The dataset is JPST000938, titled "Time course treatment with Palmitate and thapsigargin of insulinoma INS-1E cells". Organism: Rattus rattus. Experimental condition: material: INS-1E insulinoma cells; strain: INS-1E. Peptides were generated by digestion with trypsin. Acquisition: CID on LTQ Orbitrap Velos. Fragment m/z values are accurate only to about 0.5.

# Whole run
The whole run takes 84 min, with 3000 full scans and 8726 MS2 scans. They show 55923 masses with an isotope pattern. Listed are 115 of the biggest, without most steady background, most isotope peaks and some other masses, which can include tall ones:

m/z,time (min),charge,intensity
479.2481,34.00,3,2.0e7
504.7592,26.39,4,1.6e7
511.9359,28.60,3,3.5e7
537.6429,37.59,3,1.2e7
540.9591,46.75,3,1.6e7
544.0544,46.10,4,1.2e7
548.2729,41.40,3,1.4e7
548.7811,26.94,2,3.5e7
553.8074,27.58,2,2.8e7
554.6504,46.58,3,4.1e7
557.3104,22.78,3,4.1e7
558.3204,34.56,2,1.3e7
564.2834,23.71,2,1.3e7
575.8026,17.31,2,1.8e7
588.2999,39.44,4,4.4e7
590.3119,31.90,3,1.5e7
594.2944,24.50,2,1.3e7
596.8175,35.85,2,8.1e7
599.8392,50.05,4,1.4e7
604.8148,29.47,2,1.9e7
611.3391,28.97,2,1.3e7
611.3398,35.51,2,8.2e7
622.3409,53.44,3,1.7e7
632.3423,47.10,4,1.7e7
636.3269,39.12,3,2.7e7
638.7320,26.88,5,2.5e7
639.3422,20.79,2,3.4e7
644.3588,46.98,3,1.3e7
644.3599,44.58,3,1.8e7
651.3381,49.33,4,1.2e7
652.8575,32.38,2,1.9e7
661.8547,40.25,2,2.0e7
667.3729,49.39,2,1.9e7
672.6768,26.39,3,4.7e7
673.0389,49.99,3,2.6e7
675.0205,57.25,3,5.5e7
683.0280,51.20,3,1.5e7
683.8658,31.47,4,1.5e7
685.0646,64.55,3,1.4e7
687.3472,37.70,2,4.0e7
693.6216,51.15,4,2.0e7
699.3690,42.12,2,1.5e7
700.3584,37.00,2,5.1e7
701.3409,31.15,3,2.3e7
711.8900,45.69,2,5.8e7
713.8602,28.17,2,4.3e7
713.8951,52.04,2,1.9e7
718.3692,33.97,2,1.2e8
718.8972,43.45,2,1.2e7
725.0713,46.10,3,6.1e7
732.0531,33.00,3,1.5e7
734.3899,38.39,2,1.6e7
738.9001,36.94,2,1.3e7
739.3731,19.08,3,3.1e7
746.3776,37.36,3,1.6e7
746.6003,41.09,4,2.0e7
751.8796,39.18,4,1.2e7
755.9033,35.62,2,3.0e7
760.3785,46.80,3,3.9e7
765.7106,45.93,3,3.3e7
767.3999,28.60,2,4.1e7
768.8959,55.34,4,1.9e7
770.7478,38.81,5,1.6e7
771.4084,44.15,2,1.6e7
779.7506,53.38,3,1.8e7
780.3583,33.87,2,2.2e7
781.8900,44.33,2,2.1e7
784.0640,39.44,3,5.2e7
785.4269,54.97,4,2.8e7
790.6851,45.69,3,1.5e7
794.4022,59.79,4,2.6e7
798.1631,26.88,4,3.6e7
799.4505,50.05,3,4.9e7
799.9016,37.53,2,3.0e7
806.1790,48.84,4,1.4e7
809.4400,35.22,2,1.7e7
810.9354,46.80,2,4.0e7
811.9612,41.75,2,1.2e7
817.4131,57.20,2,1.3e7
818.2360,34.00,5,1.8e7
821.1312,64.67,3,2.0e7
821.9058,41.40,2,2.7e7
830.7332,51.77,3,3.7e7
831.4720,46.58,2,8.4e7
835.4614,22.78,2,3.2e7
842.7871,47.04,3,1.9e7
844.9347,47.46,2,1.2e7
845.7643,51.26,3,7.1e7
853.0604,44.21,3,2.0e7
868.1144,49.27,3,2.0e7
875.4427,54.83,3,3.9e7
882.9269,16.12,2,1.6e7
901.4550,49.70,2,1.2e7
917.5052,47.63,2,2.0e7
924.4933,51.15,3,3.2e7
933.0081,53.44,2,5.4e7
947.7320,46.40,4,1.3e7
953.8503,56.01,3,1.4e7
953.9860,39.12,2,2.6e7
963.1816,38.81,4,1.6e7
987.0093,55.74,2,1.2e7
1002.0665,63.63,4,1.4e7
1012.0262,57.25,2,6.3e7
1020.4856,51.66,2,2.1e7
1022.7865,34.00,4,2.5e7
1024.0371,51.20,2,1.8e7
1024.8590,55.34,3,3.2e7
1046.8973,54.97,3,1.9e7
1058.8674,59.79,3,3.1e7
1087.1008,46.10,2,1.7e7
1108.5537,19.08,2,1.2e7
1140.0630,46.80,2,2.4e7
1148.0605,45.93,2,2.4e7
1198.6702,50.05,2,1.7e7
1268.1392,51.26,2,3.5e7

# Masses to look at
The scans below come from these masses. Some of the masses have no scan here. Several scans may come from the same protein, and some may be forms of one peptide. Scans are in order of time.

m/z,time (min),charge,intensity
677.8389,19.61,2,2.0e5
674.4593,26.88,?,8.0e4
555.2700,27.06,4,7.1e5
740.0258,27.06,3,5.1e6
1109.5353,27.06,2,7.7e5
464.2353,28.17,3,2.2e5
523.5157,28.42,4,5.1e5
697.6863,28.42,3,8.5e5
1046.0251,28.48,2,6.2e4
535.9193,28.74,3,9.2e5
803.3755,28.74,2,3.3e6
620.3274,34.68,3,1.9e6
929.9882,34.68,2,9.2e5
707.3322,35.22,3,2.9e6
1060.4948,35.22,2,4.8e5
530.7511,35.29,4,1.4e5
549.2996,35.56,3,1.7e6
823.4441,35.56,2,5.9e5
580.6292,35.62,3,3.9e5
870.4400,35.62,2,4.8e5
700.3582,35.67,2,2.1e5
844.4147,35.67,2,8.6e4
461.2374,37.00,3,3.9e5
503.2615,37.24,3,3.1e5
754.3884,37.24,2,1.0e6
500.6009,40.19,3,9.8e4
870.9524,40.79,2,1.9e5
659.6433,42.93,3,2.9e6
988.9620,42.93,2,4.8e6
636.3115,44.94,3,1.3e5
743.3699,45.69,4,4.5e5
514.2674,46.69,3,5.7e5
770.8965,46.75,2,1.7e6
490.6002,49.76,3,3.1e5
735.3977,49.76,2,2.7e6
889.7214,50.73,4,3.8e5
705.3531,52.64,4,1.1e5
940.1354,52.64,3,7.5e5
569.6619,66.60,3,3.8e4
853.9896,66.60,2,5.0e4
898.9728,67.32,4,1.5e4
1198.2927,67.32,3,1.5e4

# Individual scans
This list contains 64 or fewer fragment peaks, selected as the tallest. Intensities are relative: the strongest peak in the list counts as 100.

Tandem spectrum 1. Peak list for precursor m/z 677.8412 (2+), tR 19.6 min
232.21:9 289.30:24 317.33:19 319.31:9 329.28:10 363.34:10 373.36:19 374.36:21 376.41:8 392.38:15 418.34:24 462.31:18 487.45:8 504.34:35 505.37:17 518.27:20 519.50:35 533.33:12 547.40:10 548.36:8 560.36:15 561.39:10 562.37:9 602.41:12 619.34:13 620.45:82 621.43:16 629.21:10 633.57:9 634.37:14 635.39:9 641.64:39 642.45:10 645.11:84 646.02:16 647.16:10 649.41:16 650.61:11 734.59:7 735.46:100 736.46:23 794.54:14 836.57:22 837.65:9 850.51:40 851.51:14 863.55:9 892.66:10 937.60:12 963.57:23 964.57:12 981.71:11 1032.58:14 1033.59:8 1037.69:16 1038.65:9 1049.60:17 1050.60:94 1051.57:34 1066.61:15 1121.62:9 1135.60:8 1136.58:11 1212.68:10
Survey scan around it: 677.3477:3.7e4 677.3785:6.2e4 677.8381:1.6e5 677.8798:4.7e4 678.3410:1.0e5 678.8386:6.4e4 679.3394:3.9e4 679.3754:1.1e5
Peak labels:
* 232.21 = y2+
* 289.30 = y3+
* 418.34 = y4+
* 547.40 = y5+
* 634.37 = y6+
* 735.46 = y7+
* 850.51 = y8+
* 963.57 = y9+
* 392.38 = b1+
* 620.45 = b3+
* 937.60 = b6+
* 1066.61 = b7+
* 487.45 = b2-H2O+
* 602.41 = b3-H2O+
* 621.43 = b3+ M+1
* 736.46 = y7+ M+1
* 851.51 = y8+ M+1
* 964.57 = y9+ M+1
Candidate: [iTRAQ8plex]-SLDTSEEGGR
Probability correct: 99%
Other contenders: nothing close
Source protein: Non-SMC condensin I complex, subunit G (Ncapg, D3ZD72, Rattus norvegicus)

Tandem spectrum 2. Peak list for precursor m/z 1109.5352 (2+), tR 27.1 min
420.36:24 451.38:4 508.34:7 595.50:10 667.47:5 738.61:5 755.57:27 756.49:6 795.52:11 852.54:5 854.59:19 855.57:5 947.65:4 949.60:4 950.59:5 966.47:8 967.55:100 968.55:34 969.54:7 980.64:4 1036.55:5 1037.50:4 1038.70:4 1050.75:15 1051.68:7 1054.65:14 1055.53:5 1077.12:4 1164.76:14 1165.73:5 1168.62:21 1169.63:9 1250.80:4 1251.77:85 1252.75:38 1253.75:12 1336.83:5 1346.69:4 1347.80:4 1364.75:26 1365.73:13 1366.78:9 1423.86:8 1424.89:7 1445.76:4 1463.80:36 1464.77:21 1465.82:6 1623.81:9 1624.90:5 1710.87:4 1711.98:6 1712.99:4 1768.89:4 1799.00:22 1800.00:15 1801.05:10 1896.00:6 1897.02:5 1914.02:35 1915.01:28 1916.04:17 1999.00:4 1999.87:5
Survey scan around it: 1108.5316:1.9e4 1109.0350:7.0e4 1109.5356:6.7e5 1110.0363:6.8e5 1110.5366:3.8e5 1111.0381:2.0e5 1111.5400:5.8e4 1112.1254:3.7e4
Peak labels:
* 451.38 = y1+
* 508.34 = y2+
* 595.50 = y3+
* 755.57 = y4+
* 854.59 = y5+
* 1050.75 = y7+
* 1164.76 = y9+
* 1251.77 = y10+
* 1366.78 = y11+
* 1423.86 = y12+
* 1711.98 = y14+
* 1799.00 = y15+
* 420.36 = b1+
* 667.47 = b3+
* 795.52 = b4+
* 852.54 = b5+
* 967.55 = b6+
* 1054.65 = b7+
* 1168.62 = b9+
* 1364.75 = b11+
* 1463.80 = b12+
* 1623.81 = b13+
* 1710.87 = b14+
* 738.61 = y4-NH3+
* 949.60 = b6-H2O+
* 950.59 = b6-NH3+
* 1036.55 = b7-H2O+
* 1346.69 = b11-H2O+
* 1347.80 = b11-NH3+
* 1445.76 = b12-H2O+
* 1336.83 = a11+
* 756.49 = y4+ M+1
* 855.57 = y5+ M+1
* 968.55 = b6+ M+1
* 1051.68 = y7+ M+1
* 1055.53 = b7+ M+1
* 1165.73 = y9+ M+1
* 1169.63 = b9+ M+1
* 1252.75 = y10+ M+1
* 1365.73 = b11+ M+1
* 1424.89 = y12+ M+1
* 1464.77 = b12+ M+1
* 1624.90 = b13+ M+1
* 1712.99 = y14+ M+1
* 1800.00 = y15+ M+1
Candidate: [iTRAQ8plex]-DSC[Carbamidomethyl]QGDSGGPVVC[Carbamidomethyl]SGK[iTRAQ8plex]
Probability correct: 99%
Other contenders: nothing close
Source protein: Serine protease 1 (PRSS1, P00760, Bos taurus), a common contaminant

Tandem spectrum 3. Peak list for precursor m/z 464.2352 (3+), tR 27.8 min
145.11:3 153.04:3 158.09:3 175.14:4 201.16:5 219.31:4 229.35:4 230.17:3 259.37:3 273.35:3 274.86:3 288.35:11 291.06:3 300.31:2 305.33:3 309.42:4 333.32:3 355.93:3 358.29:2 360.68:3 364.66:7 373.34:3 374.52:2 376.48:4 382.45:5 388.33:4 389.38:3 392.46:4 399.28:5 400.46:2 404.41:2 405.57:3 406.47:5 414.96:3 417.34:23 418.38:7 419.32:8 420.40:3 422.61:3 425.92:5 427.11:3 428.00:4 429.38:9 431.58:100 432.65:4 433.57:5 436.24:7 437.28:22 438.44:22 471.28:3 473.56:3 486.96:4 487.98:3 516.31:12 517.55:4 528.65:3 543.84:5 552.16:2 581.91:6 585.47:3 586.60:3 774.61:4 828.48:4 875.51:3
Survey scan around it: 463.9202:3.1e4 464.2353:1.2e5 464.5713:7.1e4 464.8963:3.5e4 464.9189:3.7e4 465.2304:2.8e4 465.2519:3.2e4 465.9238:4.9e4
Peak labels: none made
Candidate: unidentified

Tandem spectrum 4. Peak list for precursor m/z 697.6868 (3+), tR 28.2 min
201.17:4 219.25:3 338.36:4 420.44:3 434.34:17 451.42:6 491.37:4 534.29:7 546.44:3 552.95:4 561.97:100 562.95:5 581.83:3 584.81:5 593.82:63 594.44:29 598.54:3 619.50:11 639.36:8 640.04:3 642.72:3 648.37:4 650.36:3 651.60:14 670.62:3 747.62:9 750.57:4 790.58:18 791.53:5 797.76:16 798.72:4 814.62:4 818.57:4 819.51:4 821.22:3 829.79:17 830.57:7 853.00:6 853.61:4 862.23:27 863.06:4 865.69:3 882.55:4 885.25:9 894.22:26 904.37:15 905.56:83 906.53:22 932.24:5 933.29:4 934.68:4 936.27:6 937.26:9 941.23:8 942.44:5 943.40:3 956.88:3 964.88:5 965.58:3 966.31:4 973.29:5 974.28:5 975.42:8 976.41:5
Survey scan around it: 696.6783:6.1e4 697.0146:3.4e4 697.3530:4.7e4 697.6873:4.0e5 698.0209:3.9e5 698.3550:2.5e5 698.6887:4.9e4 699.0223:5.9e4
Peak labels:
* 451.42 = y1+
* 598.54 = y2+
* 814.62 = y4+
* 593.82 = y7++
* 651.60 = y8++
* 829.79 = y12++
* 434.34 = b1+
* 491.37 = b2+
* 790.58 = b5+
* 905.56 = b6+
* 639.36 = b9++
* 747.62 = b11++
* 791.53 = b5+ M+1
* 906.53 = b6+ M+1
Candidate: [iTRAQ8plex]-EGALDDTRDSEM[Oxidation]K[iTRAQ8plex]
Probability correct: 99%
Other contenders: nothing close
Source protein: Clusterin (Clu, P05371, Rattus norvegicus)

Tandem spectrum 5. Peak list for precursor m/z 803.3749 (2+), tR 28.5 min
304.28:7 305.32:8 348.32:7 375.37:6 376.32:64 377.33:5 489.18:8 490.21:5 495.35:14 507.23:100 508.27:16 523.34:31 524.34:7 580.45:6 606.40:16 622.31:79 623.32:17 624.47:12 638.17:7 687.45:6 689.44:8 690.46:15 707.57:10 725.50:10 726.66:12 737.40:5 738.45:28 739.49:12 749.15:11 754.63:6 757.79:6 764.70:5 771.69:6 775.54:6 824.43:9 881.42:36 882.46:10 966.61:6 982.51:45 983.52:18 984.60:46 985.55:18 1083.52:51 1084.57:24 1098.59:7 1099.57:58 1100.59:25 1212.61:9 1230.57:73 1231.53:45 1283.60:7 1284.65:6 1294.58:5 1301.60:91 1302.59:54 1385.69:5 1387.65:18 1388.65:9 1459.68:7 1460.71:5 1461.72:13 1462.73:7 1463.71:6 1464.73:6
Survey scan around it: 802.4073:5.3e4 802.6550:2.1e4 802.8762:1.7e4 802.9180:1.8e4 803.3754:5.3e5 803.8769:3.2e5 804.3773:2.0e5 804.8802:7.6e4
Peak labels:
* 507.23 = y4+
* 622.31 = y5+
* 737.40 = y6+
* 824.43 = y7+
* 881.42 = y8+
* 982.51 = y9+
* 1083.52 = y10+
* 1230.57 = y11+
* 376.32 = b1+
* 523.34 = b2+
* 624.47 = b3+
* 725.50 = b4+
* 984.60 = b7+
* 1099.57 = b8+
* 1212.61 = y11-H2O+
* 606.40 = b3-H2O+
* 707.57 = b4-H2O+
* 966.61 = b7-H2O+
* 348.32 = a1+
* 495.35 = a2+
* 754.63 = a5+
* 377.33 = b1+ M+1
* 508.27 = y4+ M+1
* 524.34 = b2+ M+1
* 623.32 = y5+ M+1
* 882.46 = y8+ M+1
* 983.52 = y9+ M+1
* 985.55 = b7+ M+1
* 1084.57 = y10+ M+1
* 1100.59 = b8+ M+1
* 1231.53 = y11+ M+1
Candidate: [iTRAQ8plex]-AFTTGSDDATC[Carbamidomethyl]R
Probability correct: 99%
Other contenders: nothing close
Source protein: Guanine nucleotide-binding protein G(I)/G(S)/G(T) subunit beta-2 (Gnb2, P54313, Rattus norvegicus)

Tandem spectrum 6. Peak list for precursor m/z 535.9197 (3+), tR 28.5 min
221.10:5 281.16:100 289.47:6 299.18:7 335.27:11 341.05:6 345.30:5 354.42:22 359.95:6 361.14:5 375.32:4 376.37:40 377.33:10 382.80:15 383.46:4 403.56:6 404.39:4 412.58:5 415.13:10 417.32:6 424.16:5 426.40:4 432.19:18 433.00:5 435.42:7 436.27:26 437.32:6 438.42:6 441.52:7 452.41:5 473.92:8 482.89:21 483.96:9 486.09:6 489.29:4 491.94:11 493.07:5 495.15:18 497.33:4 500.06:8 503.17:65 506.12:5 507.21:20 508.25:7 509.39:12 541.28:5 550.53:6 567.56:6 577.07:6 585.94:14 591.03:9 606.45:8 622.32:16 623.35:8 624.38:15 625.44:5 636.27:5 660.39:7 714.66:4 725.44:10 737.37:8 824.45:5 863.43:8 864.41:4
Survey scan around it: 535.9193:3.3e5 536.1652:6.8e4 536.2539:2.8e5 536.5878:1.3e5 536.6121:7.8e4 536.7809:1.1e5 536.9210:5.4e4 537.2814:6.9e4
Same neutral mass as scan 5, at another charge and at about the same time. Shared peaks include that scan's b1+, b3+, b4+, y4+, y5+, y6+ and y7+.
Peak labels:
* 335.27 = y2+
* 436.27 = y3+
* 507.21 = y4+
* 622.32 = y5+
* 737.37 = y6+
* 824.45 = y7+
* 491.94 = y9++
* 376.37 = b1+
* 624.38 = b3+
* 725.44 = b4+
* 585.94 = b9++
* 489.29 = y4-H2O+
* 432.19 = y8-H2O++
* 482.89 = y9-H2O++
* 606.45 = b3-H2O+
* 377.33 = b1+ M+1
* 437.32 = y3+ M+1
* 508.25 = y4+ M+1
* 623.35 = y5+ M+1
* 625.44 = b3+ M+1
Candidate: [iTRAQ8plex]-AFTTGSDDATC[Carbamidomethyl]R
Probability correct: 99%
Other contenders: nothing close
Source protein: Guanine nucleotide-binding protein G(I)/G(S)/G(T) subunit beta-2 (Gnb2, P54313, Rattus norvegicus)

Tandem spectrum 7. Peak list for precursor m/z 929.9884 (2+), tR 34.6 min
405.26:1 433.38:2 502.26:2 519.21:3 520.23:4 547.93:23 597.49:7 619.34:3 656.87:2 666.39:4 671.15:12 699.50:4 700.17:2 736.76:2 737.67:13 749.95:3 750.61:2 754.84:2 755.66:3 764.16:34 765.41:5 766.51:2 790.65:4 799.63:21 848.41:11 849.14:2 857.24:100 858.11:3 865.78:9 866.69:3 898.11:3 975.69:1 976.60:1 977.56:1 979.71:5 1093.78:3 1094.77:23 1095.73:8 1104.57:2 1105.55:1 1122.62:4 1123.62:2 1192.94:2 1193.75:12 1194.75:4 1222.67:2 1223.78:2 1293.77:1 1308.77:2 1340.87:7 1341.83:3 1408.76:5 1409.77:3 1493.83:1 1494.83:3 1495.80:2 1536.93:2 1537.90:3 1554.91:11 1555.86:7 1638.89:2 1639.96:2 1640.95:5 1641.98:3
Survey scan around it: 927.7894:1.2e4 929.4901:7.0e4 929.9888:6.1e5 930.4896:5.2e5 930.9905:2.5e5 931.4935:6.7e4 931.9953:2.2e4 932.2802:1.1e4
Peak labels:
* 519.21 = y5+
* 666.39 = y6+
* 765.41 = y7+
* 1122.62 = y10+
* 737.67 = b1+
* 865.78 = b2+
* 979.71 = b3+
* 1094.77 = b4+
* 1193.75 = b5+
* 597.49 = b5++
* 1340.87 = b6+
* 671.15 = b6++
* 699.50 = b7++
* 764.16 = b8++
* 799.63 = b9++
* 857.24 = b10++
* 1104.57 = y10-H2O+
* 766.51 = y7+ M+1
* 866.69 = b2+ M+1
* 1095.73 = b4+ M+1
* 1123.62 = y10+ M+1
* 1194.75 = b5+ M+1
* 1341.83 = b6+ M+1
Candidate: [iTRAQ8plex]-K[iTRAQ8plex]QNDVFGEADQ
Probability correct: 99%
Other contenders: nothing close
Source protein: Rab GDP dissociation inhibitor alpha (Gdi1, P50398, Rattus norvegicus)

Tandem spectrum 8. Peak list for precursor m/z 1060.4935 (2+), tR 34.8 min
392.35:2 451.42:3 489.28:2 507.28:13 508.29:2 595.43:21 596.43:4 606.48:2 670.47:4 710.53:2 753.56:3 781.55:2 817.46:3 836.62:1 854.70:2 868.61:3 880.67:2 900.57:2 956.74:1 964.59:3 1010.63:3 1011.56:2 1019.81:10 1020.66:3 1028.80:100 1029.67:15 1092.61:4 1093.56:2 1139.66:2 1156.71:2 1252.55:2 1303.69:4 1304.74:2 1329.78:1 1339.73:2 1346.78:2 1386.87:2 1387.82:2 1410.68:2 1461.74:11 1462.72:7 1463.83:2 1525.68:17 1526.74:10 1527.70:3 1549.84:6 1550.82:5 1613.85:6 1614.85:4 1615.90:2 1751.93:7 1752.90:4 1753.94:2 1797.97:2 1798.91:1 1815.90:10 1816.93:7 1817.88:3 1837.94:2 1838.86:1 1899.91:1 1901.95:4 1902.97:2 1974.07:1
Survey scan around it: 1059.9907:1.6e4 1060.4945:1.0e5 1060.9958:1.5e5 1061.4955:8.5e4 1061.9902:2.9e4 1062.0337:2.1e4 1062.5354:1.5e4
Peak labels:
* 451.42 = y1+
* 595.43 = y3+
* 710.53 = y4+
* 781.55 = y5+
* 868.61 = y6+
* 1028.80 = y7+
* 1303.69 = y9+
* 1613.85 = y11+
* 392.35 = b1+
* 507.28 = b2+
* 670.47 = b3+
* 817.46 = b4+
* 964.59 = b5+
* 1092.61 = b6+
* 1252.55 = b7+
* 1339.73 = b8+
* 1410.68 = b9+
* 1525.68 = b10+
* 1010.63 = y7-H2O+
* 508.29 = b2+ M+1
* 596.43 = y3+ M+1
* 1029.67 = y7+ M+1
* 1093.56 = b6+ M+1
* 1304.74 = y9+ M+1
* 1526.74 = b10+ M+1
* 1614.85 = y11+ M+1
Candidate: [iTRAQ8plex]-SDYM[Oxidation]FQC[Carbamidomethyl]SADGSK[iTRAQ8plex]
Probability correct: 99%
Other contenders: nothing close
Source protein: Glutathione synthetase (Gss, P46413, Rattus norvegicus)

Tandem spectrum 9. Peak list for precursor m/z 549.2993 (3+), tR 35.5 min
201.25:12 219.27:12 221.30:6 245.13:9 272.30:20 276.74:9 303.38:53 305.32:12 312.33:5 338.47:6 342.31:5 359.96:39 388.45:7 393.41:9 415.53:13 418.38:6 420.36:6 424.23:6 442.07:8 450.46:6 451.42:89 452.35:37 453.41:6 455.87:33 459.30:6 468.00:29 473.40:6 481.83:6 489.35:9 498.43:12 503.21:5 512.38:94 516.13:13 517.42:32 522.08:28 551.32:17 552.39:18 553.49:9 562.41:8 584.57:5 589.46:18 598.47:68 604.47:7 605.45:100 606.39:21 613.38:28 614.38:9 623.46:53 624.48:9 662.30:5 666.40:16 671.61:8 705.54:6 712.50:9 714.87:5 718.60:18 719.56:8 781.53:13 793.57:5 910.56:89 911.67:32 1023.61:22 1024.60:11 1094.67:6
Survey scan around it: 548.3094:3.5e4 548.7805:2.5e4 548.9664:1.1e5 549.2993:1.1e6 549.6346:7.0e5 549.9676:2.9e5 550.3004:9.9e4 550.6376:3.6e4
Peak labels:
* 451.42 = y1+
* 552.39 = y2+
* 623.46 = y3+
* 312.33 = y3++
* 551.32 = b2+
* 666.40 = b3+
* 781.53 = b4+
* 910.56 = b5+
* 455.87 = b5++
* 1023.61 = b6+
* 512.38 = b6++
* 1094.67 = b7+
* 605.45 = y3-H2O+
* 718.60 = y4-H2O+
* 359.96 = y4-H2O++
* 481.83 = y6-H2O++
* 553.49 = y2+ M+1
* 606.39 = y3-H2O+ M+1
* 624.48 = y3+ M+1
* 911.67 = b5+ M+1
* 1024.60 = b6+ M+1
Candidate: [iTRAQ8plex]-M[Oxidation]VDDELATK[iTRAQ8plex]
Probability correct: 99%
Other contenders: nothing close
Source protein: Ac1164 (Pdhx, Q7TQ85, Rattus norvegicus)

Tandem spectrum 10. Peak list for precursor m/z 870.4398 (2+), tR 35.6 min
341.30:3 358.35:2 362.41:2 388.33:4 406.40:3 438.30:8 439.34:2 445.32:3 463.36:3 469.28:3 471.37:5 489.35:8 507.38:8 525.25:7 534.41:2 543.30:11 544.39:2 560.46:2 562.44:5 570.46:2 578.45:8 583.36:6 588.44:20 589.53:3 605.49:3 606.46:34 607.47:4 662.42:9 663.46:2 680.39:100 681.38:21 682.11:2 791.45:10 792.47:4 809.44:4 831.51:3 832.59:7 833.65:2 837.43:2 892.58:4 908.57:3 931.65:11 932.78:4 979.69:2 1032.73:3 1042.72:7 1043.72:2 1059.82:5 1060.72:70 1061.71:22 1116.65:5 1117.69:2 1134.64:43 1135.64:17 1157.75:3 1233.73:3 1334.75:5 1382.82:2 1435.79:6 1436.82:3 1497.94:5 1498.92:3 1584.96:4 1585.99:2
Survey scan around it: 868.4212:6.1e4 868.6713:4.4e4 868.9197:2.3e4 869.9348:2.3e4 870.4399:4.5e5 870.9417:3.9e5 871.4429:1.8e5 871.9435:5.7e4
Peak labels:
* 358.35 = y3+
* 583.36 = y5+
* 680.39 = y6+
* 809.44 = y7+
* 908.57 = y8+
* 1134.64 = y10+
* 1233.73 = y11+
* 1334.75 = y12+
* 406.40 = b1+
* 507.38 = b2+
* 606.46 = b3+
* 832.59 = b5+
* 931.65 = b6+
* 1060.72 = b7+
* 1157.75 = b8+
* 1382.82 = b10+
* 1497.94 = b11+
* 1584.96 = b12+
* 469.28 = y4-NH3+
* 662.42 = y6-H2O+
* 791.45 = y7-H2O+
* 1116.65 = y10-H2O+
* 489.35 = b2-H2O+
* 588.44 = b3-H2O+
* 1042.72 = b7-H2O+
* 578.45 = a3+
* 1032.73 = a7+
* 589.53 = b3-H2O+ M+1
* 607.47 = b3+ M+1
* 681.38 = y6+ M+1
* 833.65 = b5+ M+1
* 932.78 = b6+ M+1
* 1043.72 = b7-H2O+ M+1
* 1061.71 = b7+ M+1
* 1117.69 = y10-H2O+ M+1
* 1135.64 = y10+ M+1
* 1498.92 = b11+ M+1
* 1585.99 = b12+ M+1
Candidate: [iTRAQ8plex]-TTVPEVEPPQDSH
Probability correct: 99%
Other contenders: nothing close
Source protein: Peripherin (Prph, P21807, Rattus norvegicus)

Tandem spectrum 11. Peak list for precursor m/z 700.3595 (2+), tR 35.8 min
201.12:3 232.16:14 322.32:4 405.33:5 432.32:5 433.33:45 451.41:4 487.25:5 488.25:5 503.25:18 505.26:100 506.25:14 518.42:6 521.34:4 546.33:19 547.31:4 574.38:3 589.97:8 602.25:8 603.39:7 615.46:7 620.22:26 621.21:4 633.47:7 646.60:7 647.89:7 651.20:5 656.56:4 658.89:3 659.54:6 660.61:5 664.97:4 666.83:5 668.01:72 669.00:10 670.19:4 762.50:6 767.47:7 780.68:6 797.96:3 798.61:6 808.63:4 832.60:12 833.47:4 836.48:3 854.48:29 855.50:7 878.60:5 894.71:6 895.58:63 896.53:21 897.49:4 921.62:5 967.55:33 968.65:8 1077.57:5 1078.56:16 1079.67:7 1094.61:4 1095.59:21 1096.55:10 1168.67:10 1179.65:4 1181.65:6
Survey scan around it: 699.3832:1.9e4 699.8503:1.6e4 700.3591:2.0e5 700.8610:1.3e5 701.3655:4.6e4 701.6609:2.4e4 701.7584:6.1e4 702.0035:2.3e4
Peak labels:
* 232.16 = y2+
* 505.26 = y5+
* 620.22 = y6+
* 767.47 = y7+
* 854.48 = y8+
* 967.55 = y9+
* 433.33 = b1+
* 546.33 = b2+
* 633.47 = b3+
* 895.58 = b5+
* 1168.67 = b8+
* 487.25 = y5-H2O+
* 488.25 = y5-NH3+
* 602.25 = y6-H2O+
* 836.48 = y8-H2O+
* 615.46 = b3-H2O+
* 762.50 = b4-H2O+
* 878.60 = b5-NH3+
* 405.33 = a1+
* 518.42 = a2+
* 506.25 = y5+ M+1
* 547.31 = b2+ M+1
* 621.21 = y6+ M+1
* 855.50 = y8+ M+1
* 896.53 = b5+ M+1
* 968.65 = y9+ M+1
Candidate: [iTRAQ8plex]-QISFN[Deamidated]GSEGR
Probability correct: 99%
Other contenders: nothing close
Source protein: Chromodomain helicase DNA binding protein 1 (Predicted) (Chd1, A6KB55, Rattus norvegicus)

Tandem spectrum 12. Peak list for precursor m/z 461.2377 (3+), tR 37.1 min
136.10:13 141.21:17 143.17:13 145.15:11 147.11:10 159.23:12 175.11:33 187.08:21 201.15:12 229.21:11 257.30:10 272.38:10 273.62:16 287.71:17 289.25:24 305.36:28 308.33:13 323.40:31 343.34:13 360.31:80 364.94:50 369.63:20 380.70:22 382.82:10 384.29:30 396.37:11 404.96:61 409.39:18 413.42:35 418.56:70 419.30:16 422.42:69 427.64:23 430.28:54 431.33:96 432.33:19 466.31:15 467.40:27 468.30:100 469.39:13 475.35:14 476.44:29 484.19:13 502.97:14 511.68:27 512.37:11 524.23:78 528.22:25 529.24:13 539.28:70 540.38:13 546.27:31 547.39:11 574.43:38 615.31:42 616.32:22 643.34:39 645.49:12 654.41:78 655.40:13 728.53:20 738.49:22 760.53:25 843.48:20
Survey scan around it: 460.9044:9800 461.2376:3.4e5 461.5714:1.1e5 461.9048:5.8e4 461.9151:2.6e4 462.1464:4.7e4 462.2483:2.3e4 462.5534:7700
Peak labels:
* 175.11 = y1+
* 289.25 = y2+
* 145.15 = y2++
* 360.31 = y3+
* 431.33 = y4+
* 546.27 = y5+
* 273.62 = y5++
* 615.31 = y6+
* 308.33 = y6++
* 728.53 = y7+
* 364.94 = y7++
* 843.48 = y8+
* 422.42 = y8++
* 468.30 = b1+
* 539.28 = b2+
* 654.41 = b3+
* 418.56 = b5++
* 476.44 = b6++
* 467.40 = b6-H2O++
* 502.97 = b7-H2O++
* 136.10 = imm. Y
* 432.33 = y4+ M+1
* 469.39 = b1+ M+1
* 540.38 = b2+ M+1
* 616.32 = y6+ M+1
* 655.40 = b3+ M+1
Candidate: [iTRAQ8plex]-YADLS[Dehydrated]DAANR
Probability correct: 80%
Other contenders: [iTRAQ8plex]-YADLSD[Dehydrated]AANR 5%
The peaks do not settle the modification site.
Source protein: Peripherin (Prph, P21807, Rattus norvegicus)

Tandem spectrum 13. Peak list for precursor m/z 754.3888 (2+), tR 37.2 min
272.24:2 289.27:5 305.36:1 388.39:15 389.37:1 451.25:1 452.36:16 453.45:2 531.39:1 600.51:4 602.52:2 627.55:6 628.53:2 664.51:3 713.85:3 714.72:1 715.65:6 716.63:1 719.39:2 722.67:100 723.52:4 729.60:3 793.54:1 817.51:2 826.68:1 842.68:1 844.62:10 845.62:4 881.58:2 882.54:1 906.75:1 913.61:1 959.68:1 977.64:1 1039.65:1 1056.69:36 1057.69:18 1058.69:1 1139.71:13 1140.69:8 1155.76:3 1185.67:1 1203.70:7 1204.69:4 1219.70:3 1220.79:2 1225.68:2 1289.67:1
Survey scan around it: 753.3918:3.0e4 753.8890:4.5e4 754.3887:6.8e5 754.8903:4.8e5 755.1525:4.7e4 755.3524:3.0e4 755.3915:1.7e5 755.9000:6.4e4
Peak labels:
* 289.27 = y2+
* 715.65 = y6+
* 844.62 = y7+
* 1056.69 = y9+
* 452.36 = b1+
* 664.51 = b3+
* 977.64 = b6+
* 1219.70 = b8+
* 453.45 = b1+ M+1
* 716.63 = y6+ M+1
* 845.62 = y7+ M+1
* 1057.69 = y9+ M+1
* 1220.79 = b8+ M+1
Candidate: [iTRAQ8plex]-M[Oxidation]PDELALENR
Probability correct: 99%
Other contenders: nothing close
Source protein: La ribonucleoprotein 4 (Larp4, A0A8I6ABX4, Rattus norvegicus)

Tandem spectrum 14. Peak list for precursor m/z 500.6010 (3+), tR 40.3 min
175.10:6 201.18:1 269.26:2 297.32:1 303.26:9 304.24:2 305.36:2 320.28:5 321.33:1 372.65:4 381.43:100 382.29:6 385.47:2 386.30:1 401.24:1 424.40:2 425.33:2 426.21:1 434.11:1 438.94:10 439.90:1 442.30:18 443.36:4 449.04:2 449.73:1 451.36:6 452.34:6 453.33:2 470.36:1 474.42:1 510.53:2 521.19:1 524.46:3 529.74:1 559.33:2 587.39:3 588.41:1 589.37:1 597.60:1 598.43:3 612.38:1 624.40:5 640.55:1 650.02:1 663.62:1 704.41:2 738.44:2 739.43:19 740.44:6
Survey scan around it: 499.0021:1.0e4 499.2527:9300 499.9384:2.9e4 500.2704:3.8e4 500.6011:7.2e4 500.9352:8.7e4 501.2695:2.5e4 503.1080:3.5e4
Peak labels:
* 175.10 = y1+
* 442.30 = y4+
* 598.43 = y5+
* 381.43 = y6++
* 438.94 = y7++
* 452.34 = b1+
* 624.40 = b3+
* 739.43 = b4+
* 443.36 = y4+ M+1
* 453.33 = b1+ M+1
* 740.44 = b4+ M+1
Candidate: [iTRAQ8plex]-FGDDYRPGLR
Probability correct: 99%
Other contenders: nothing close
Source protein: Heparan sulfate 2-O-sulfotransferase 1 (Hs2st1, G3V7N0, Rattus norvegicus)

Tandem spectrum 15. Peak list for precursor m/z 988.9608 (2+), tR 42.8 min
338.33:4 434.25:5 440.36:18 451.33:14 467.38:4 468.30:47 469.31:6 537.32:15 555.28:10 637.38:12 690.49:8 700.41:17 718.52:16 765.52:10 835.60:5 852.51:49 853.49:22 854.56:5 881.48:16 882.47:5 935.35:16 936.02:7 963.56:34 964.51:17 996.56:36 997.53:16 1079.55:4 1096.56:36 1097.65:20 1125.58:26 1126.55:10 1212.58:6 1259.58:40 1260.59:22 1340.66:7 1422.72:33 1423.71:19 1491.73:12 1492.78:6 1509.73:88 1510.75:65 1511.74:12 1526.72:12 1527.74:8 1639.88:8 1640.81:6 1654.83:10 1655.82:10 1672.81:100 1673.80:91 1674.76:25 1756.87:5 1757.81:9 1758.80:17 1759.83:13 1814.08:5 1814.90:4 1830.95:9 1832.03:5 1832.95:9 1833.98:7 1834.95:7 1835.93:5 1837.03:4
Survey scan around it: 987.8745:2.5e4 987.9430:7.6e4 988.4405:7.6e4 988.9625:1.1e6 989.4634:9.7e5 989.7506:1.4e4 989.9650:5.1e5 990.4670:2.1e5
Peak labels:
* 338.33 = y2+
* 451.33 = y3+
* 637.38 = y5+
* 765.52 = y6+
* 852.51 = y7+
* 1096.56 = y9+
* 1259.58 = y10+
* 1422.72 = y11+
* 1509.73 = y12+
* 468.30 = b1+
* 555.28 = b2+
* 718.52 = b3+
* 881.48 = b4+
* 996.56 = b5+
* 1125.58 = b6+
* 1212.58 = b7+
* 1340.66 = b8+
* 1526.72 = b10+
* 1639.88 = b11+
* 434.25 = y3-NH3+
* 835.60 = y7-NH3+
* 963.56 = y8-H2O+
* 1079.55 = y9-NH3+
* 1491.73 = y12-H2O+
* 537.32 = b2-H2O+
* 700.41 = b3-H2O+
* 440.36 = a1+
* 690.49 = a3+
* 469.31 = b1+ M+1
* 882.47 = b4+ M+1
* 997.53 = b5+ M+1
* 1097.65 = y9+ M+1
* 1126.55 = b6+ M+1
* 1260.59 = y10+ M+1
* 1423.71 = y11+ M+1
* 1510.75 = y12+ M+1
* 1527.74 = b10+ M+1
* 1640.81 = b11+ M+1
Candidate: [iTRAQ8plex]-YSYYDESQGEIYR
Probability correct: 99%
Other contenders: nothing close
Source protein: Protein MEMO1 (Memo1, Q4QQR9, Rattus norvegicus)

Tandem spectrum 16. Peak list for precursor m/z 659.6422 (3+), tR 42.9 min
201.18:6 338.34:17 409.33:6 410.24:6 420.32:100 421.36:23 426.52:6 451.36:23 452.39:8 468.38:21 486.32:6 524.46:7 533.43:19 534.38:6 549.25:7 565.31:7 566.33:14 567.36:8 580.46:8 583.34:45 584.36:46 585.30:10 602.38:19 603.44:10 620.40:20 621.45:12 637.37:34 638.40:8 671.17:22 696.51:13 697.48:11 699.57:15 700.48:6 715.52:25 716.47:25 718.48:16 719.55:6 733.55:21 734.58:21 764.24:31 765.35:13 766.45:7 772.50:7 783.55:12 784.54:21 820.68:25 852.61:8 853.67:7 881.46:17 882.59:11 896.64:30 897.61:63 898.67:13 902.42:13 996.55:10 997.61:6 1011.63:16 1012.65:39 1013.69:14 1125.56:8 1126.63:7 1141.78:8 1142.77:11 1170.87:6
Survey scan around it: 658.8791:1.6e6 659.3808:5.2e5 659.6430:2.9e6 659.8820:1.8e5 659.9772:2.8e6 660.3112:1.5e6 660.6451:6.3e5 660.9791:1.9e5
Same neutral mass as scan 15, in a different charge state and at about the same time. Shared peaks include that scan's b3+, b4+, b5+, b6+, y2+, y3+, y5+ and y7+.
Peak labels:
* 338.34 = y2+
* 451.36 = y3+
* 580.46 = y4+
* 637.37 = y5+
* 852.61 = y7+
* 468.38 = b1+
* 718.48 = b3+
* 881.46 = b4+
* 996.55 = b5+
* 1125.56 = b6+
* 671.17 = b8++
* 699.57 = b9++
* 764.24 = b10++
* 820.68 = b11++
* 620.40 = y5-NH3+
* 452.39 = y3+ M+1
* 638.40 = y5+ M+1
* 719.55 = b3+ M+1
* 882.59 = b4+ M+1
* 997.61 = b5+ M+1
* 1126.63 = b6+ M+1
Candidate: [iTRAQ8plex]-YSYYDESQGEIYR
Probability correct: 99%
Other contenders: nothing close
Source protein: Protein MEMO1 (Memo1, Q4QQR9, Rattus norvegicus)

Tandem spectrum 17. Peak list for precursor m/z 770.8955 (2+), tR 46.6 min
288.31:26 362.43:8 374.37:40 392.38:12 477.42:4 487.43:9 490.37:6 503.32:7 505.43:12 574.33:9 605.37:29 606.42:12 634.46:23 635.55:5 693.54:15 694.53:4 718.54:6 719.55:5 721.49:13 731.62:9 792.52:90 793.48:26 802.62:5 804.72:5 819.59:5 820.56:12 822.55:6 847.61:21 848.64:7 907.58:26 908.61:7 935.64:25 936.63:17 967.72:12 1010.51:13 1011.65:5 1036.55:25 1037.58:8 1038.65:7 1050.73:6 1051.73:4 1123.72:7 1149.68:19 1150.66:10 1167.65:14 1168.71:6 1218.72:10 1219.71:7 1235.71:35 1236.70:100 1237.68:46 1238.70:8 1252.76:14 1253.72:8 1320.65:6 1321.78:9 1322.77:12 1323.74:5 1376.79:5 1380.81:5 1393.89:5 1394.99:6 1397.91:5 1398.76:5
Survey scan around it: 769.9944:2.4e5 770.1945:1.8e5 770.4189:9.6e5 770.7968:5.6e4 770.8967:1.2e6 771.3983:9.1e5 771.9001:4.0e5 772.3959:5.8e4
Peak labels:
* 374.37 = y3+
* 503.32 = y4+
* 574.33 = y5+
* 721.49 = y6+
* 792.52 = y7+
* 907.58 = y8+
* 1036.55 = y9+
* 1149.68 = y10+
* 392.38 = b1+
* 505.43 = b2+
* 634.46 = b3+
* 820.56 = b5+
* 967.72 = b6+
* 1038.65 = b7+
* 1167.65 = b8+
* 1238.70 = b9+
* 487.43 = b2-H2O+
* 731.62 = b4-H2O+
* 802.62 = b5-H2O+
* 477.42 = a2+
* 635.55 = b3+ M+1
* 793.48 = y7+ M+1
* 908.61 = y8+ M+1
* 1037.58 = y9+ M+1
* 1150.66 = y10+ M+1
* 1168.71 = b8+ M+1
Candidate: [iTRAQ8plex]-SLEDAFAEAQR
Probability correct: 99%
Other contenders: nothing close
Source protein: Structural maintenance of chromosomes protein (Smc2, D4A5Q2, Rattus norvegicus)

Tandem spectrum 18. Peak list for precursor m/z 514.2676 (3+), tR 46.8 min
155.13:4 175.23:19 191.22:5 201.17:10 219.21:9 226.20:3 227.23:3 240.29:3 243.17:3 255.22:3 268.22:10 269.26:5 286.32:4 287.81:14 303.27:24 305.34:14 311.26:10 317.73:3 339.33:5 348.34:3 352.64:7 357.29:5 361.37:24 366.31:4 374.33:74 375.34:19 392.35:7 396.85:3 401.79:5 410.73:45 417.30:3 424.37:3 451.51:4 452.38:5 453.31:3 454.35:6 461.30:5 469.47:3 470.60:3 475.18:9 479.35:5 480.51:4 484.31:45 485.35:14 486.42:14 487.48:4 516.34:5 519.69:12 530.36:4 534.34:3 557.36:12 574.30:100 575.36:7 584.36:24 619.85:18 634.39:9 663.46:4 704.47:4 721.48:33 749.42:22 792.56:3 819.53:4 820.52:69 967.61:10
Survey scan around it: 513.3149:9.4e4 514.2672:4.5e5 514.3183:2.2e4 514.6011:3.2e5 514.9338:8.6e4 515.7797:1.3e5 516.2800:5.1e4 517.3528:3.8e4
The same neutral mass as scan 17, at another charge and at about the same time. The peaks in common include scan 17's b1+, b3+, b5+, b6+, y3+, y5+, y6+ and y7+.
Peak labels:
* 175.23 = y1+
* 303.27 = y2+
* 374.33 = y3+
* 574.30 = y5+
* 287.81 = y5++
* 721.48 = y6+
* 361.37 = y6++
* 792.56 = y7+
* 396.85 = y7++
* 454.35 = y8++
* 392.35 = b1+
* 634.39 = b3+
* 749.42 = b4+
* 820.52 = b5+
* 410.73 = b5++
* 967.61 = b6+
* 484.31 = b6++
* 519.69 = b7++
* 584.36 = b8++
* 619.85 = b9++
* 357.29 = y3-NH3+
* 557.36 = y5-NH3+
* 704.47 = y6-NH3+
* 375.34 = y3+ M+1
Candidate: [iTRAQ8plex]-SLEDAFAEAQR
Probability correct: 99%
Other contenders: nothing close
Source protein: Structural maintenance of chromosomes protein (Smc2, D4A5Q2, Rattus norvegicus)

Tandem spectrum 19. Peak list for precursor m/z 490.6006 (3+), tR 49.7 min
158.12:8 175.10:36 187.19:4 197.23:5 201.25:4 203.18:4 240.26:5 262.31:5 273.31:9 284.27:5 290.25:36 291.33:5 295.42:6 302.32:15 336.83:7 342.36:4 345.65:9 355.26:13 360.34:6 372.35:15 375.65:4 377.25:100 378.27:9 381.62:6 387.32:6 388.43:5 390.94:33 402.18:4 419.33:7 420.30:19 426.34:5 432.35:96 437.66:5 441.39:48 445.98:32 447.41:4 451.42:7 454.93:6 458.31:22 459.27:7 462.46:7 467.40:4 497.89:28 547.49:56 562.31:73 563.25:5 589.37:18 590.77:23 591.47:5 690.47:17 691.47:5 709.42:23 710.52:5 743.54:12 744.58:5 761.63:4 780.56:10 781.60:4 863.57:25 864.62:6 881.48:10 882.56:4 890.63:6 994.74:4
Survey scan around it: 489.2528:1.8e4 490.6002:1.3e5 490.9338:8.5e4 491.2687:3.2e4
Peak labels:
* 175.10 = y1+
* 290.25 = y2+
* 377.25 = y3+
* 589.37 = y5+
* 295.42 = y5++
* 690.47 = y6+
* 345.65 = y6++
* 454.93 = y8++
* 420.30 = b1+
* 562.31 = b3+
* 709.42 = b4+
* 355.26 = b4++
* 780.56 = b5+
* 390.94 = b5++
* 881.48 = b6+
* 441.39 = b6++
* 994.74 = b7+
* 497.89 = b7++
* 547.49 = b8++
* 590.77 = b9++
* 158.12 = y1-NH3+
* 458.31 = y4-H2O+
* 372.35 = y7-H2O++
* 445.98 = y8-H2O++
* 863.57 = b6-H2O+
* 432.35 = b6-H2O++
* 378.27 = y3+ M+1
* 563.25 = b3+ M+1
* 710.52 = b4+ M+1
* 781.60 = b5+ M+1
* 864.62 = b6-H2O+ M+1
* 882.56 = b6+ M+1
Candidate: [iTRAQ8plex]-DAAFATLVSDR
Probability correct: 99%
Other contenders: nothing close
Source protein: Nuclear pore complex protein Nup85 (Nup85, Q4QQS8, Rattus norvegicus)

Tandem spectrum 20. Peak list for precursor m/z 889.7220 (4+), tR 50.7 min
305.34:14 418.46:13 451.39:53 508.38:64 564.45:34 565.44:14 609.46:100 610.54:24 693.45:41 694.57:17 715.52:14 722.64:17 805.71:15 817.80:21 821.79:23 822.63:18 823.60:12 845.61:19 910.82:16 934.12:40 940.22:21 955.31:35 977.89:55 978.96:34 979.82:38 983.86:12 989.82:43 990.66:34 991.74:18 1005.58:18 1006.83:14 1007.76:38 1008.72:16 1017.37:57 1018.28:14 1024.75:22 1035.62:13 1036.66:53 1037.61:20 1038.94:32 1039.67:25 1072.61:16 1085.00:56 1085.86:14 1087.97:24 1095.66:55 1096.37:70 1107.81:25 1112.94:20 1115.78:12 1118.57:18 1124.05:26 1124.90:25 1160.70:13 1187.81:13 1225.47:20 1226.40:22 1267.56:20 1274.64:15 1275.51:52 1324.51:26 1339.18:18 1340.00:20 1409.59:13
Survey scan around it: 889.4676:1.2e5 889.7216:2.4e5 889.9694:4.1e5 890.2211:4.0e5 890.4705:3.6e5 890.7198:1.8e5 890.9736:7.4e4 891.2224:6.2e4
Peak labels:
* 451.39 = y1+
* 564.45 = y2+
* 693.45 = y3+
* 1007.76 = y6+
* 418.46 = b1+
* 1036.66 = b7+
* 1160.70 = b15++
* 1225.47 = b16++
* 1274.64 = b17++
* 1339.18 = b18++
* 565.44 = y2+ M+1
* 694.57 = y3+ M+1
* 1008.72 = y6+ M+1
* 1037.61 = b7+ M+1
Candidate: [iTRAQ8plex]-ITSGPFEPDLYK[iTRAQ8plex]SEM[Oxidation]EVQDAELK[iTRAQ8plex] at M+1
Probability correct: 90%
Other contenders: nothing close
Source protein: Proliferation-associated protein 2G4 (Pa2g4, Q6AYD3, Rattus norvegicus)

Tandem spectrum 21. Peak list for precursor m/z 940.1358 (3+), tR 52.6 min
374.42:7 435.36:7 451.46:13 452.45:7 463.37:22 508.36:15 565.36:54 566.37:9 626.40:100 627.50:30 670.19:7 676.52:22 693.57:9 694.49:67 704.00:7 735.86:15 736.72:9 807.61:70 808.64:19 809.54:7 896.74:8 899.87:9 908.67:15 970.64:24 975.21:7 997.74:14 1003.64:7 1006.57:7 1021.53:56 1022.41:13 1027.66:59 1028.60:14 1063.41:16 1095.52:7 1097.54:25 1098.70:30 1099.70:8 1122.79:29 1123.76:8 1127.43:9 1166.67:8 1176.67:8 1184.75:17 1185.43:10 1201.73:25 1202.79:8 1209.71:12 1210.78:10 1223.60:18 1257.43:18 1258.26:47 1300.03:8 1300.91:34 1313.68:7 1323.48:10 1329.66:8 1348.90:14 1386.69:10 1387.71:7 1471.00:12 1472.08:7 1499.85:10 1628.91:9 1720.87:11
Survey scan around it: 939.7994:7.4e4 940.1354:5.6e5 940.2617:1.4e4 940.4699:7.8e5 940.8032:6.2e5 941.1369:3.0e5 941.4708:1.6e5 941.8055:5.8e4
Peak labels:
* 451.46 = y1+
* 508.36 = y2+
* 565.36 = y3+
* 694.49 = y4+
* 807.61 = y5+
* 970.64 = y6+
* 1027.66 = y7+
* 1098.70 = y8+
* 1201.73 = y9+
* 1348.90 = y10+
* 899.87 = y14++
* 463.37 = b2+
* 626.40 = b3+
* 908.67 = b6+
* 1021.53 = b7+
* 1122.79 = b8+
* 1209.71 = b9+
* 735.86 = b11++
* 1720.87 = b13+
* 896.74 = b14++
* 1006.57 = b16++
* 1063.41 = b17++
* 1127.43 = b18++
* 1184.75 = b20++
* 676.52 = y4-H2O+
* 1003.64 = b7-H2O+
* 997.74 = b16-H2O++
* 435.36 = a2+
* 566.37 = y3+ M+1
* 627.50 = b3+ M+1
* 808.64 = y5+ M+1
* 1022.41 = b7+ M+1
* 1028.60 = y7+ M+1
* 1099.70 = y8+ M+1
* 1123.76 = b8+ M+1
* 1202.79 = y9+ M+1
* 1210.78 = b9+ M+1
Candidate: [iTRAQ8plex]-SAYPGQITSNM[Oxidation]FCAGYLEGGK[iTRAQ8plex]
Probability correct: 99%
Other contenders: nothing close
Source protein: Serine protease 1 (PRSS1, P00760, Bos taurus), a common contaminant

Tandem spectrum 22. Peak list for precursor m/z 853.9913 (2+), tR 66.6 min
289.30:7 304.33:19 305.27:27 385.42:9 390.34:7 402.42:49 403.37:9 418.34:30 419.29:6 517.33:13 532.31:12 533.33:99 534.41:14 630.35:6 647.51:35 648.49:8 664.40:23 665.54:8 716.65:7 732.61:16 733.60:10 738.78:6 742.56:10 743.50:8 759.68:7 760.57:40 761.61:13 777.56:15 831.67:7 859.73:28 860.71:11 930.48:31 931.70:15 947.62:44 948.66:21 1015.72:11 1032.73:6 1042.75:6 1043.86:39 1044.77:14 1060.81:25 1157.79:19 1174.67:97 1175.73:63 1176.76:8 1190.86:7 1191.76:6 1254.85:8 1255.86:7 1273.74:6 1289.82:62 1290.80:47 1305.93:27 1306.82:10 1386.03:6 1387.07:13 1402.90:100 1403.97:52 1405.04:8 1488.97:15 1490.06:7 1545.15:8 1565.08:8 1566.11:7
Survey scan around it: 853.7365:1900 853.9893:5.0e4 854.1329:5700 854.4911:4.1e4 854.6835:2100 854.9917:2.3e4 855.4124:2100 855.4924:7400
Peak labels:
* 289.30 = y2+
* 402.42 = y3+
* 517.33 = y4+
* 664.40 = y5+
* 777.56 = y6+
* 947.62 = y8+
* 1060.81 = y9+
* 1174.67 = y10+
* 1289.82 = y11+
* 418.34 = b1+
* 533.33 = b2+
* 647.51 = b3+
* 760.57 = b4+
* 859.73 = b5+
* 930.48 = b6+
* 1043.86 = b7+
* 1190.86 = b8+
* 1305.93 = b9+
* 385.42 = y3-NH3+
* 759.68 = y6-H2O+
* 1042.75 = y9-H2O+
* 1157.79 = y10-NH3+
* 630.35 = b3-NH3+
* 742.56 = b4-H2O+
* 390.34 = a1+
* 732.61 = a4+
* 1015.72 = a7+
* 403.37 = y3+ M+1
* 419.29 = b1+ M+1
* 534.41 = b2+ M+1
* 648.49 = b3+ M+1
* 665.54 = y5+ M+1
* 761.61 = b4+ M+1
* 860.71 = b5+ M+1
* 948.66 = y8+ M+1
* 1044.77 = b7+ M+1
* 1175.73 = y10+ M+1
* 1191.76 = b8+ M+1
* 1290.80 = y11+ M+1
* 1306.82 = b9+ M+1
Candidate: [iTRAQ8plex]-LDNLVAIFDINR
Probability correct: 99%
Other contenders: nothing close
Source protein: Transketolase (Tkt, P50137, Rattus norvegicus)

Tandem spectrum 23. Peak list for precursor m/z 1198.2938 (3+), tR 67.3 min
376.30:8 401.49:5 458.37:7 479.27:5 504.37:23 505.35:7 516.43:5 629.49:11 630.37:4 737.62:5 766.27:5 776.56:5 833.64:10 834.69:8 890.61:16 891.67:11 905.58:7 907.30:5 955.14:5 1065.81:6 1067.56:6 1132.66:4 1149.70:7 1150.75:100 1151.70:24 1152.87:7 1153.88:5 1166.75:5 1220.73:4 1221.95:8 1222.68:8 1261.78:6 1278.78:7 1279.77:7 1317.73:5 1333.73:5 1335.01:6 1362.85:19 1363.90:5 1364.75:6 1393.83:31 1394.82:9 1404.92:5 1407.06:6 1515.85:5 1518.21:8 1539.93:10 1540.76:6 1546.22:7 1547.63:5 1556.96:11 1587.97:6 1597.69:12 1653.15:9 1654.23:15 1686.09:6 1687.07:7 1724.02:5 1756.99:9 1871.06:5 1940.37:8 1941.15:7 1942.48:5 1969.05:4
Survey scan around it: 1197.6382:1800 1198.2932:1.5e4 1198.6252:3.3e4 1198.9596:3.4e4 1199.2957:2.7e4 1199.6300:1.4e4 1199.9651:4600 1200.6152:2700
Peak labels:
* 401.49 = y3+
* 516.43 = y4+
* 629.49 = y5+
* 776.56 = y6+
* 833.64 = y7+
* 890.61 = y8+
* 1150.75 = y10+
* 1393.83 = y12+
* 1556.96 = y13+
* 1756.99 = y15+
* 1404.92 = y27++
* 376.30 = b1+
* 504.37 = b2+
* 1539.93 = b14+
* 1724.02 = b16+
* 1221.95 = b22++
* 1132.66 = y10-H2O+
* 1587.97 = b29-H2O++
* 1653.15 = b15+ or b30++
* 505.35 = b2+ M+1
* 630.37 = y5+ M+1
* 891.67 = y8+ M+1
* 1151.70 = y10+ M+1
* 1394.82 = y12+ M+1
* 1540.76 = b14+ M+1
Candidate: [iTRAQ8plex]-AQPPSGGPVNSSGVLALAEYDQPYGGFLDILR
Probability correct: 99%
Other contenders: nothing close
Source protein: Cyclin-G-associated kinase (Gak, P97874, Rattus norvegicus)

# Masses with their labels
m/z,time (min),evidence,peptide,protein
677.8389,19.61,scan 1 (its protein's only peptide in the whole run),[iTRAQ8plex]-SLDTSEEGGR,Ncapg (rests on one peptide)
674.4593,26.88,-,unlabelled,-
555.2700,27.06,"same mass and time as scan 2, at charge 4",[iTRAQ8plex]-DSC[Carbamidomethyl]QGDSGGPVVC[Carbamidomethyl]SGK[iTRAQ8plex],"PRSS1 of Bos taurus, a contaminant"
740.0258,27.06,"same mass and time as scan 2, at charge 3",[iTRAQ8plex]-DSC[Carbamidomethyl]QGDSGGPVVC[Carbamidomethyl]SGK[iTRAQ8plex],"PRSS1 of Bos taurus, a contaminant"
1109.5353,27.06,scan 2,[iTRAQ8plex]-DSC[Carbamidomethyl]QGDSGGPVVC[Carbamidomethyl]SGK[iTRAQ8plex],"PRSS1 of Bos taurus, a contaminant"
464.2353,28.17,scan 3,unlabelled,-
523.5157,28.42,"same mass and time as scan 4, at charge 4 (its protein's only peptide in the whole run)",[iTRAQ8plex]-EGALDDTRDSEM[Oxidation]K[iTRAQ8plex],Clu (rests on one peptide)
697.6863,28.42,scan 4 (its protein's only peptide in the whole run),[iTRAQ8plex]-EGALDDTRDSEM[Oxidation]K[iTRAQ8plex],Clu (rests on one peptide)
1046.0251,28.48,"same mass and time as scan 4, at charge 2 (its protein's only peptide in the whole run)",[iTRAQ8plex]-EGALDDTRDSEM[Oxidation]K[iTRAQ8plex],Clu (rests on one peptide)
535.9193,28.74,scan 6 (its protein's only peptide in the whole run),[iTRAQ8plex]-AFTTGSDDATC[Carbamidomethyl]R,Gnb2 (rests on one peptide)
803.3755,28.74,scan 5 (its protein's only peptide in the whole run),[iTRAQ8plex]-AFTTGSDDATC[Carbamidomethyl]R,Gnb2 (rests on one peptide)
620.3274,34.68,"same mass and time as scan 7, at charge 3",[iTRAQ8plex]-K[iTRAQ8plex]QNDVFGEADQ,Gdi1
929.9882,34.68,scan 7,[iTRAQ8plex]-K[iTRAQ8plex]QNDVFGEADQ,Gdi1
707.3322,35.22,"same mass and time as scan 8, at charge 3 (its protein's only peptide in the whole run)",[iTRAQ8plex]-SDYM[Oxidation]FQC[Carbamidomethyl]SADGSK[iTRAQ8plex],Gss (rests on one peptide)
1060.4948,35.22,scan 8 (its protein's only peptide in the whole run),[iTRAQ8plex]-SDYM[Oxidation]FQC[Carbamidomethyl]SADGSK[iTRAQ8plex],Gss (rests on one peptide)
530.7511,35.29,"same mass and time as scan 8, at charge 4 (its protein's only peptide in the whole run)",[iTRAQ8plex]-SDYM[Oxidation]FQC[Carbamidomethyl]SADGSK[iTRAQ8plex],Gss (rests on one peptide)
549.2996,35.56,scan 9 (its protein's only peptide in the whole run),[iTRAQ8plex]-M[Oxidation]VDDELATK[iTRAQ8plex],Pdhx (rests on one peptide)
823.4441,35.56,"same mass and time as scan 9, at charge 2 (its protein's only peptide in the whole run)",[iTRAQ8plex]-M[Oxidation]VDDELATK[iTRAQ8plex],Pdhx (rests on one peptide)
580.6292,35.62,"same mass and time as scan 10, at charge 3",[iTRAQ8plex]-TTVPEVEPPQDSH,Prph
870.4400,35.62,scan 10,[iTRAQ8plex]-TTVPEVEPPQDSH,Prph
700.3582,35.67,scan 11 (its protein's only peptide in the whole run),[iTRAQ8plex]-QISFN[Deamidated]GSEGR,Chd1 (rests on one peptide)
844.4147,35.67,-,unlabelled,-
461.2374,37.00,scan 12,[iTRAQ8plex]-YADLS[Dehydrated]DAANR (site uncertain),Prph
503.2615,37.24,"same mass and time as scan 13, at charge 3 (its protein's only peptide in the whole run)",[iTRAQ8plex]-M[Oxidation]PDELALENR,Larp4 (rests on one peptide)
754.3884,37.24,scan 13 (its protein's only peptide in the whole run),[iTRAQ8plex]-M[Oxidation]PDELALENR,Larp4 (rests on one peptide)
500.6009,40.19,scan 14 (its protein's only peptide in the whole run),[iTRAQ8plex]-FGDDYRPGLR,Hs2st1 (rests on one peptide)
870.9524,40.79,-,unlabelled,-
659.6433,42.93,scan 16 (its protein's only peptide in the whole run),[iTRAQ8plex]-YSYYDESQGEIYR,Memo1 (rests on one peptide)
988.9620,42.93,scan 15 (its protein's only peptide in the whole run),[iTRAQ8plex]-YSYYDESQGEIYR,Memo1 (rests on one peptide)
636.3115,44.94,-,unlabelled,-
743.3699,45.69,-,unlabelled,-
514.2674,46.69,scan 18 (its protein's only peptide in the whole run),[iTRAQ8plex]-SLEDAFAEAQR,Smc2 (rests on one peptide)
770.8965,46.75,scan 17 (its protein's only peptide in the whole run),[iTRAQ8plex]-SLEDAFAEAQR,Smc2 (rests on one peptide)
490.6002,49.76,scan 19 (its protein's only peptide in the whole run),[iTRAQ8plex]-DAAFATLVSDR,Nup85 (rests on one peptide)
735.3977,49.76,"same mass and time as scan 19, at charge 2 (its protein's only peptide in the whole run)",[iTRAQ8plex]-DAAFATLVSDR,Nup85 (rests on one peptide)
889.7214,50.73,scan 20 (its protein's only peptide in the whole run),[iTRAQ8plex]-ITSGPFEPDLYK[iTRAQ8plex]SEM[Oxidation]EVQDAELK[iTRAQ8plex] at M+1,Pa2g4 (rests on one peptide)
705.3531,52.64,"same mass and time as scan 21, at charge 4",[iTRAQ8plex]-SAYPGQITSNM[Oxidation]FCAGYLEGGK[iTRAQ8plex],"PRSS1 of Bos taurus, a contaminant"
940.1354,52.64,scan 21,[iTRAQ8plex]-SAYPGQITSNM[Oxidation]FCAGYLEGGK[iTRAQ8plex],"PRSS1 of Bos taurus, a contaminant"
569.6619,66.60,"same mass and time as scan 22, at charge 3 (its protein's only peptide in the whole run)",[iTRAQ8plex]-LDNLVAIFDINR,Tkt (rests on one peptide)
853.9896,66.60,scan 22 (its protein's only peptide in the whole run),[iTRAQ8plex]-LDNLVAIFDINR,Tkt (rests on one peptide)
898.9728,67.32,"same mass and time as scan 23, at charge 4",[iTRAQ8plex]-AQPPSGGPVNSSGVLALAEYDQPYGGFLDILR,Gak
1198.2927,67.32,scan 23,[iTRAQ8plex]-AQPPSGGPVNSSGVLALAEYDQPYGGFLDILR,Gak

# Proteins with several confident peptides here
- Scans 2 and 21: 2 peptides of Serine protease 1 (PRSS1, P00760, Bos taurus), a common contaminant. These scans cover residues 173-209 of its 246 residues.
- Scans 10 and 12: 2 peptides of Peripherin (Prph, P21807, Rattus norvegicus). These scans cover residues 288-297 and 418-430 of its 468 residues.